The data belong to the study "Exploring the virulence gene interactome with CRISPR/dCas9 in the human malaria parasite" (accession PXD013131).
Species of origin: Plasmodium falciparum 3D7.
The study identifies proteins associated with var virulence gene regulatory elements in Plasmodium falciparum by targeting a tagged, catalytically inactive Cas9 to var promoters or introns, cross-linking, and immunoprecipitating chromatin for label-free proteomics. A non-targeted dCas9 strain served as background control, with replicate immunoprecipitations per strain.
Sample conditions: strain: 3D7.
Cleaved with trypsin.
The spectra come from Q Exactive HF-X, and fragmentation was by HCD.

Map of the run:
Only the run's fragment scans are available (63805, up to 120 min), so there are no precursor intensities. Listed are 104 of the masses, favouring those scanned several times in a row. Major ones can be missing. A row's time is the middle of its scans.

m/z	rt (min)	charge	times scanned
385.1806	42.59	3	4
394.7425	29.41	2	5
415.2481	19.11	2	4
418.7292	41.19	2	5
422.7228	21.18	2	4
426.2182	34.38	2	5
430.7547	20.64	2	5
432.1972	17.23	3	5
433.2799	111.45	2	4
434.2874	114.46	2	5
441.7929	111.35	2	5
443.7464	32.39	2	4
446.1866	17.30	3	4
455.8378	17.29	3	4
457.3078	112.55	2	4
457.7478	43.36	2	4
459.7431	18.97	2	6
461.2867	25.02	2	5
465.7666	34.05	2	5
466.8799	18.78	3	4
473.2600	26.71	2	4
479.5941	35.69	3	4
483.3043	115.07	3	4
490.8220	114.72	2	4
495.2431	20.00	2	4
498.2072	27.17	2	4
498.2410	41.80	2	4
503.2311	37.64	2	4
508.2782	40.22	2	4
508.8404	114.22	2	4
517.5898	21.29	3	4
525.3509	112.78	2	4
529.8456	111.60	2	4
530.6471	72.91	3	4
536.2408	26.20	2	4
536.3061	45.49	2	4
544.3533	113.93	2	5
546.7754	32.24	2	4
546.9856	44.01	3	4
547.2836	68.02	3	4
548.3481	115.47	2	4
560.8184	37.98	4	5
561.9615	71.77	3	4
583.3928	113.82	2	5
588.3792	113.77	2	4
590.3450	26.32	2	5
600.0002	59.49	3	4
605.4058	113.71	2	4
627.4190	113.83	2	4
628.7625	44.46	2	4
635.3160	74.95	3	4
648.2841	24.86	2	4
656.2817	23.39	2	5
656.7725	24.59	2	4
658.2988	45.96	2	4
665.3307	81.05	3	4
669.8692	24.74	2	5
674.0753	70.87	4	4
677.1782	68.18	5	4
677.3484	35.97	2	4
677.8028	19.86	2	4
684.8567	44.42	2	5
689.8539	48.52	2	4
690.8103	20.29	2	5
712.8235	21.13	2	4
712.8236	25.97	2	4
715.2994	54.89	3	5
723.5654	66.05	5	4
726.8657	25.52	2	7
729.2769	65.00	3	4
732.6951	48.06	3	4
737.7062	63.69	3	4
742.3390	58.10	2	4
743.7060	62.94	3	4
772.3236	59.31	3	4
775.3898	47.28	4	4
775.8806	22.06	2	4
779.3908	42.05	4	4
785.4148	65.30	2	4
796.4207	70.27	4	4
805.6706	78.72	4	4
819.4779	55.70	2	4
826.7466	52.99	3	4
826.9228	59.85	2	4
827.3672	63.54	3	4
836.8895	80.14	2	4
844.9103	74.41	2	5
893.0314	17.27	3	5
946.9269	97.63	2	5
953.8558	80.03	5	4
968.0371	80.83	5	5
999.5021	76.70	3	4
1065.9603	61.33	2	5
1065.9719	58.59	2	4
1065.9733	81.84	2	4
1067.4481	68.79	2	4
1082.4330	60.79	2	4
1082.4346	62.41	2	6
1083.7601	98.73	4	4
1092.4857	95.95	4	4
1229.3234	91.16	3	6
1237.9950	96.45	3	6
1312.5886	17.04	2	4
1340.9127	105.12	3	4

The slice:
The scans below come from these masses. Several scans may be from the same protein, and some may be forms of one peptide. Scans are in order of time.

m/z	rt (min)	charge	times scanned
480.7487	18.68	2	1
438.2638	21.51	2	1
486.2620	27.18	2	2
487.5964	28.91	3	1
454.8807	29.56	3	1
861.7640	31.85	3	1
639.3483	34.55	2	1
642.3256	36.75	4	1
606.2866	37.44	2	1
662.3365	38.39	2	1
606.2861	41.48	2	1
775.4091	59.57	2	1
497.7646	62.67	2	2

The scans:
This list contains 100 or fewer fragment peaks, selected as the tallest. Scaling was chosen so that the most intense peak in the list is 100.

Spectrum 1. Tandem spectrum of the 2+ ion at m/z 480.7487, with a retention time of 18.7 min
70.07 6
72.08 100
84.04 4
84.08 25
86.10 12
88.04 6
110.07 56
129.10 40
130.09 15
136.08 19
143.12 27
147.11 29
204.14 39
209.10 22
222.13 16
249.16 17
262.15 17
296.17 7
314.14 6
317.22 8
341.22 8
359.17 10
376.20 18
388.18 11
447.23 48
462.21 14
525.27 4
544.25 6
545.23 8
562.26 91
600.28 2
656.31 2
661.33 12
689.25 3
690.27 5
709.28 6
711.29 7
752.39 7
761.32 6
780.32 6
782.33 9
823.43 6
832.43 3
Peptide call: HANIYGSAK - 98%
Protein: Alpha/beta hydrolase (PF3D7_1306200, Q8IEQ3)
Ions assigned: 84.08: imm(K-NH3), 86.10: imm(L/I), 110.07: imm(H), 129.10: y1-H2O, 130.09: y1-NH3, 136.08: imm(Y), 147.11: y1, 209.10: b2, 525.27: y5, 656.31: b6, 752.39: y7, 823.43: y8

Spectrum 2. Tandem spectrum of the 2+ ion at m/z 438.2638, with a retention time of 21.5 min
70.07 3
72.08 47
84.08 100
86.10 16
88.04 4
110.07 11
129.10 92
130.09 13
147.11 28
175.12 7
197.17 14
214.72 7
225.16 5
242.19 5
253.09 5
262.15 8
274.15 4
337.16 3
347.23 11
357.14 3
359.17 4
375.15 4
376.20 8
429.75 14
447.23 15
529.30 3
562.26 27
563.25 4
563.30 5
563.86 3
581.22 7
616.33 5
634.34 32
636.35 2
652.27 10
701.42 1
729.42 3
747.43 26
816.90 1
Peptide call: KLATDSLK - 99%
Protein: Small ribosomal subunit protein eS1 (RPS3A, O97313)
Ions assigned: 84.08: imm(K-NH3), 86.10: imm(L/I), 88.04: imm(D), 129.10: y1-H2O, 130.09: y1-NH3, 147.11: y1, 225.16: b2-NH3, 242.19: b2, 347.23: y3, 375.15: int(ATDS), 429.75: prec-NH3(2+), 529.30: b5, 616.33: b6, 634.34: y6, 701.42: a7, 729.42: b7, 747.43: y7

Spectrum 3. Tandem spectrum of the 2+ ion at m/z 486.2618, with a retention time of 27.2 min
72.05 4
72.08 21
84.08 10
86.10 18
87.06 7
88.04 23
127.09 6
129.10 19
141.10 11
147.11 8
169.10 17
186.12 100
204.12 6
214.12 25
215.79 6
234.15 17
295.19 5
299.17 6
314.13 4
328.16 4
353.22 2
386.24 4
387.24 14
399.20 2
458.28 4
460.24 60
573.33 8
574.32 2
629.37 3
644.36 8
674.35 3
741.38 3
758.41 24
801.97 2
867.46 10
Peptide call: NVNALPESK - 99%
Protein: Small ribosomal subunit protein eS1 (RPS3A, O97313)
Ions assigned: 72.08: imm(V), 84.08: imm(K-NH3), 86.10: imm(L/I), 87.06: a1, 129.10: y1-H2O, 147.11: y1, 186.12: a2, 214.12: b2, 234.15: y2, 299.17: int(NAL), 314.13: int(PES), 328.16: b3, 399.20: b4, 460.24: y4, 573.33: y5, 644.36: y6, 741.38: y7-NH3, 758.41: y7

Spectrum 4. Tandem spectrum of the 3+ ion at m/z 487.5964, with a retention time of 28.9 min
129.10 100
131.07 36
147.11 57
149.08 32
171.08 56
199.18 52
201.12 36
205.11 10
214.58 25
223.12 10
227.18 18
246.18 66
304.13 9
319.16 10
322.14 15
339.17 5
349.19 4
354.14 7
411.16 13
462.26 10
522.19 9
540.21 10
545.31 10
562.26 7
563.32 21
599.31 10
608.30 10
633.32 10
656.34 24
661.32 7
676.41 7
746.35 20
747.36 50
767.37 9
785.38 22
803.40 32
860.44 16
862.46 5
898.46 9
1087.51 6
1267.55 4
Peptide call: KGYTLIEGHTDVK - 99%
Protein: Small ribosomal subunit protein eS1 (RPS3A, O97313)
Ions assigned: 129.10: y1-H2O, 147.11: y1, 223.12: y4-NH3(2+), 246.18: y2, 304.13: int(GYT-H2O), 322.14: int(GYT), 349.19: b3, 354.14: int(HTD), 411.16: int(GHTD), 462.26: y4, 545.31: b5-H2O, 563.32: b5, 599.31: y5, 608.30: b11(2+), 656.34: y6, 676.41: b6, 767.37: y7-H2O, 785.38: y7, 862.46: b8, 898.46: y8

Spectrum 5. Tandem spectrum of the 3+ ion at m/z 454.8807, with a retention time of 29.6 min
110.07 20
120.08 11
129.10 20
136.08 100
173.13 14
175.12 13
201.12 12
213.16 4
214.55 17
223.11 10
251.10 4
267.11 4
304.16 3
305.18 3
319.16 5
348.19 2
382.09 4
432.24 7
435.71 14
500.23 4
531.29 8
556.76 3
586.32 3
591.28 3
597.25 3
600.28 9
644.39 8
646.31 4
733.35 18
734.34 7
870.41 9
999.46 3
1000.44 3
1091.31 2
Peptide call: YSLEHSDNIER - 99%
Protein: Uncharacterized protein (PF3D7_1206800, Q8I5X7)
Ions assigned: 110.07: imm(H), 136.08: imm(Y), 173.13: int(SL-CO), 175.12: y1, 201.12: int(SL), 223.11: a2, 251.10: b2, 267.11: int(EH), 304.16: y2, 435.71: y7(2+), 500.23: y8(2+), 531.29: y4, 556.76: y9(2+), 591.28: y10-H2O(2+), 600.28: y10(2+), 646.31: y5, 733.35: y6, 870.41: y7, 999.46: y8

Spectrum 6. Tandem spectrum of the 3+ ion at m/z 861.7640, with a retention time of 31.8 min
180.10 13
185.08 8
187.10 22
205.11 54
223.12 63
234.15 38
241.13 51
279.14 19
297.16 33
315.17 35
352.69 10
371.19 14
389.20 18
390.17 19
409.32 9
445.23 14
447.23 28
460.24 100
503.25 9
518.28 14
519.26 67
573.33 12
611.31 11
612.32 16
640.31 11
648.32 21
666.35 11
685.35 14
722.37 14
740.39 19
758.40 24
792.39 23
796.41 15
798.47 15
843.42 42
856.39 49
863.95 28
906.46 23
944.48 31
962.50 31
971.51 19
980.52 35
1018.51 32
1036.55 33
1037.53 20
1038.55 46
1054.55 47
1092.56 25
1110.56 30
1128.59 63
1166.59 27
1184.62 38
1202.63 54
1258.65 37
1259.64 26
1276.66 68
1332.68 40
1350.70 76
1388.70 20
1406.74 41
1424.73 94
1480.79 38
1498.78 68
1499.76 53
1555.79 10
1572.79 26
Peptide call: LM[+15.9949]ELHTDPKEESGKNVNALPESK selected as M+1 - 99%
Protein: Small ribosomal subunit protein eS1 (RPS3A, O97313)
Ions assigned: 234.15: y2, 371.19: b6(2+), 390.17: b3, 460.24: y4, 503.25: b4, 573.33: y5, 612.32: a5, 640.31: b5, 740.39: y7-H2O, 758.40: y7, 792.39: b7-CH4SO, 856.39: b7, 863.95: y16(2+), 971.51: y9, 1110.56: b20(2+)

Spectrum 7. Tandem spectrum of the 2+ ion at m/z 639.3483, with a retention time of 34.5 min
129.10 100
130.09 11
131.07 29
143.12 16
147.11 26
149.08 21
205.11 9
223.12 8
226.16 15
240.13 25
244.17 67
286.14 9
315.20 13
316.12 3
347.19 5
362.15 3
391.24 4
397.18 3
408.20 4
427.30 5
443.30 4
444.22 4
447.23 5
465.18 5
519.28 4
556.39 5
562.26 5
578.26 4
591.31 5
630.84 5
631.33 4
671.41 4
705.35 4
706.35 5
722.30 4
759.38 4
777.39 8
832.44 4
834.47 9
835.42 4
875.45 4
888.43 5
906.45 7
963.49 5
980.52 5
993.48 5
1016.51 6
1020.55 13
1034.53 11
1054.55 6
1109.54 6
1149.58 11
Peptide call: KEWYDLKAPK - 99%
Protein: Small ribosomal subunit protein eS1 (RPS3A, O97313)
Ions assigned: 129.10: y1-H2O, 130.09: y1-NH3, 147.11: y1, 226.16: y2-H2O, 240.13: b2-H2O, 244.17: y2, 315.20: y3, 443.30: y4, 444.22: b3, 465.18: int(WYD), 556.39: y5, 578.26: int(WYDL), 630.84: prec-NH3(2+), 671.41: y6, 722.30: b5, 834.47: y7, 963.49: b7, 1016.51: b8-H2O, 1020.55: y8, 1034.53: b8, 1149.58: y9

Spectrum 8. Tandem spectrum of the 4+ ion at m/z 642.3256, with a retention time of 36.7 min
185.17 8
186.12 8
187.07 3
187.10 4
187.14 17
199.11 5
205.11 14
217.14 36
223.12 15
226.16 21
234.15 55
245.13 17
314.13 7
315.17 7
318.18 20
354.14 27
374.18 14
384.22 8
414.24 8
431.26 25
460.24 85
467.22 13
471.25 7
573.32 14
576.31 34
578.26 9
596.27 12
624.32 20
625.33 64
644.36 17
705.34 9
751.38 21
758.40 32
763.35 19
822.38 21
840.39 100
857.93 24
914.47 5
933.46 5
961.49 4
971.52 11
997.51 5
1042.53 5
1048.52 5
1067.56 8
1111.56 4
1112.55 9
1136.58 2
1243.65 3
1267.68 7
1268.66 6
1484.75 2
Relative to scan 3, this peptide measures about 1594.76 Da heavier. Shared peaks include that scan's y2, y4, y5, y6 and y7.
Peptide call: LMELHTDPKEESGKNVNALPESK - 99%
Protein: Small ribosomal subunit protein eS1 (RPS3A, O97313)
Ions assigned: 186.12: int(GK), 217.14: a2, 226.16: int(PK), 234.15: y2, 245.13: b2, 314.13: int(TDP), 354.14: int(HTD), 374.18: b3, 460.24: y4, 467.22: int(LHTD), 573.32: y5, 576.31: y16(3+), 624.32: b5, 644.36: y6, 751.38: y14(2+), 758.40: y7, 822.38: b7-H2O, 840.39: b7, 971.52: y9, 1048.52: b9-NH3

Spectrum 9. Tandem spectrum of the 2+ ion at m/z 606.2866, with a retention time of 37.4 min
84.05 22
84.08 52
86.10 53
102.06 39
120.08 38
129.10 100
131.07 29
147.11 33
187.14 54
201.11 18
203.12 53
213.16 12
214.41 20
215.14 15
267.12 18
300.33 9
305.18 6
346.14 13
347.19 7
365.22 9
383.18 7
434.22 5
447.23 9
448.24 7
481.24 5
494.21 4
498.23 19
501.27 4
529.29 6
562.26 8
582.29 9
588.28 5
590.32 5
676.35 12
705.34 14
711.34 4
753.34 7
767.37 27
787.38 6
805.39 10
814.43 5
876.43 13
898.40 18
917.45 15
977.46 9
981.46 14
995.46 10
Peptide call: MVDIM[+15.9949]TAEASK - 99%
Protein: Small ribosomal subunit protein eS1 (RPS3A, O97313)
Ions assigned: 84.05: imm(E-H2O), 84.08: imm(K-NH3), 86.10: imm(L/I), 102.06: imm(E), 129.10: y1-H2O, 147.11: y1, 203.12: a2, 305.18: y3, 346.14: b3, 434.22: y4, 753.34: y7, 917.45: y9-CH4SO, 981.46: y9

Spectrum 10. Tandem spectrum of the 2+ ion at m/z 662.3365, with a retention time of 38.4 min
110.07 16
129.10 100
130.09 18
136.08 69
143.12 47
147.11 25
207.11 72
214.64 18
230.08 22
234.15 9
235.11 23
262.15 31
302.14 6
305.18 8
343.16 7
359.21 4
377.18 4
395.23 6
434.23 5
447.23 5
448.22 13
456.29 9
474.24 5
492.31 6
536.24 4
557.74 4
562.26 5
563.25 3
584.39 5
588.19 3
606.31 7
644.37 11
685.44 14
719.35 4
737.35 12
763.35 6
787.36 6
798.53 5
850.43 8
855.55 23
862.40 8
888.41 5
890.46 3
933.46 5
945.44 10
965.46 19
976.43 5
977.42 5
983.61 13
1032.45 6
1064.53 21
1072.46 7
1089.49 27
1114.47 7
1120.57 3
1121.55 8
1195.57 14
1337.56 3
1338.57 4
Against scan 9, the neutral mass is about 112.10 Da heavier. The peaks in common include scan 9's y1, y3 and y4.
Peptide call: KMVDIMTAEASK - 99%
Protein: Small ribosomal subunit protein eS1 (RPS3A, O97313)
Ions assigned: 129.10: y1-H2O, 130.09: y1-NH3, 147.11: y1, 234.15: y2, 305.18: y3, 359.21: b3, 434.23: y4, 474.24: b4, 606.31: y6, 719.35: y7-H2O, 737.35: y7, 850.43: y8, 890.46: b8, 965.46: y9, 1064.53: y10, 1195.57: y11

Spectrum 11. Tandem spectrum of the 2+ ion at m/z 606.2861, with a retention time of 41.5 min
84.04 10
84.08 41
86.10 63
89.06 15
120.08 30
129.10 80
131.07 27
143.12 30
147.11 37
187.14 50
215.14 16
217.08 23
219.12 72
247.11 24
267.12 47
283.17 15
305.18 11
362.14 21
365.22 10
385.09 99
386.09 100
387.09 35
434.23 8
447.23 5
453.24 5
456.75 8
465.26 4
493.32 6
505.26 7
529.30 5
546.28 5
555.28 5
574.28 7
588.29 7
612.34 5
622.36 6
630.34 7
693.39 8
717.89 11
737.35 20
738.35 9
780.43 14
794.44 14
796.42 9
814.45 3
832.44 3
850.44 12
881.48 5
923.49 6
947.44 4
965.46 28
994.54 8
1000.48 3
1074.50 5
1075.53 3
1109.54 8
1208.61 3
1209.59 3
The same precursor as scan 9, but 4 min later. A modification may sit on another residue here, which would move the fragments between the two sites. Shared peaks include scan 9's y1, y3 and y4.
Peptide call: M[+15.9949]VDIMTAEASK - 99%
Protein: Small ribosomal subunit protein eS1 (RPS3A, O97313)
Ions assigned: 84.04: imm(E-H2O), 84.08: imm(K-NH3), 86.10: imm(L/I), 129.10: y1-H2O, 147.11: y1, 219.12: a2, 247.11: b2, 305.18: y3, 362.14: b3, 434.23: y4, 505.26: y5, 737.35: y7, 850.44: y8, 965.46: y9

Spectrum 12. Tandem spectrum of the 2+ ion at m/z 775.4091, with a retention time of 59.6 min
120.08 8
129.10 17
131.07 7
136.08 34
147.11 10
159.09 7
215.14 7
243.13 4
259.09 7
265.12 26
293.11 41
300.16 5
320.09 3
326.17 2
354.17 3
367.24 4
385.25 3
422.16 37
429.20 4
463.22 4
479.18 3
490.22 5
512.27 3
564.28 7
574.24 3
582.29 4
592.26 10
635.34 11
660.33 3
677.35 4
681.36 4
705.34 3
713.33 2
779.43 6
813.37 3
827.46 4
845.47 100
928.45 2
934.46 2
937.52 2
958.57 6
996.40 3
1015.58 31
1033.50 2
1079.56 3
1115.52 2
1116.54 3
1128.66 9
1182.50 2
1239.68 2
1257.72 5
Peptide call: YEEIGIPISNSTVK - 99%
Protein: Alpha/beta hydrolase (PF3D7_1306200, Q8IEQ3)
Ions assigned: 129.10: y1-H2O, 136.08: imm(Y), 147.11: y1, 215.14: int(EI-CO), 243.13: int(EI), 259.09: int(EE), 265.12: a2, 293.11: b2, 300.16: int(EIG), 422.16: b3, 429.20: int(EEIG), 592.26: b5, 635.34: y6, 677.35: a6, 705.34: b6, 827.46: y8-H2O, 845.47: y8, 958.57: y9, 1015.58: y10, 1128.66: y11, 1257.72: y12

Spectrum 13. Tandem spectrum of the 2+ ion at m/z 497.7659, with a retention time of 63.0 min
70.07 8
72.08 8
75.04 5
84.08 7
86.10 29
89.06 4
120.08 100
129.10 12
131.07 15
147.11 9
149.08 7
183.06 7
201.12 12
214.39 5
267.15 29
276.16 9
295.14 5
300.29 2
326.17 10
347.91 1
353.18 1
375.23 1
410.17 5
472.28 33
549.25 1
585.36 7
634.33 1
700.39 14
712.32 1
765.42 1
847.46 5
Peptide call: FFDIPVEK - 99%
Protein: Alanine--tRNA ligase (PF3D7_1367700, Q8ID31)
Ions assigned: 70.07: imm(P), 72.08: imm(V), 84.08: imm(K-NH3), 86.10: imm(L/I), 120.08: imm(F), 129.10: y1-H2O, 147.11: y1, 267.15: a2, 276.16: y2, 295.14: b2, 326.17: int(DIP), 375.23: y3, 410.17: b3, 472.28: y4, 585.36: y5, 700.39: y6, 847.46: y7

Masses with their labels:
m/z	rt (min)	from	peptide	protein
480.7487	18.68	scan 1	HANIYGSAK	Alpha/beta hydrolase (Q8IEQ3)
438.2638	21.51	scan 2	KLATDSLK	RPS3A
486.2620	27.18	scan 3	NVNALPESK	RPS3A
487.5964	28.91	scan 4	KGYTLIEGHTDVK	RPS3A
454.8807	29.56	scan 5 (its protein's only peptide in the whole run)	YSLEHSDNIER	Uncharacterized protein (Q8I5X7) (rests on one peptide)
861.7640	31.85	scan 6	LM[+15.9949]ELHTDPKEESGKNVNALPESK selected as M+1	RPS3A
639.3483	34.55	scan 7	KEWYDLKAPK	RPS3A
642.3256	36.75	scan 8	LMELHTDPKEESGKNVNALPESK	RPS3A
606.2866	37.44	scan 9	MVDIM[+15.9949]TAEASK	RPS3A
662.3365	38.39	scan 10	KMVDIMTAEASK	RPS3A
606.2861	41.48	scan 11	M[+15.9949]VDIMTAEASK	RPS3A
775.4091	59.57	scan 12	YEEIGIPISNSTVK	Alpha/beta hydrolase (Q8IEQ3)
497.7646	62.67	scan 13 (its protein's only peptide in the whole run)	FFDIPVEK	Alanine--tRNA ligase (Q8ID31) (rests on one peptide)

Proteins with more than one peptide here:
- Scans 1 and 12: 2 peptides of Alpha/beta hydrolase (PF3D7_1306200, Q8IEQ3). These scans cover residues 166-179 and 436-444 of its 478 residues.
- Scans 2, 3, 4, 6, 7, 8, 9, 10 and 11: 7 peptides of Small ribosomal subunit protein eS1 (RPS3A, O97313). These scans cover residues 27-36, 55-62, 116-128, 167-178 and 228-250 of its 262 residues.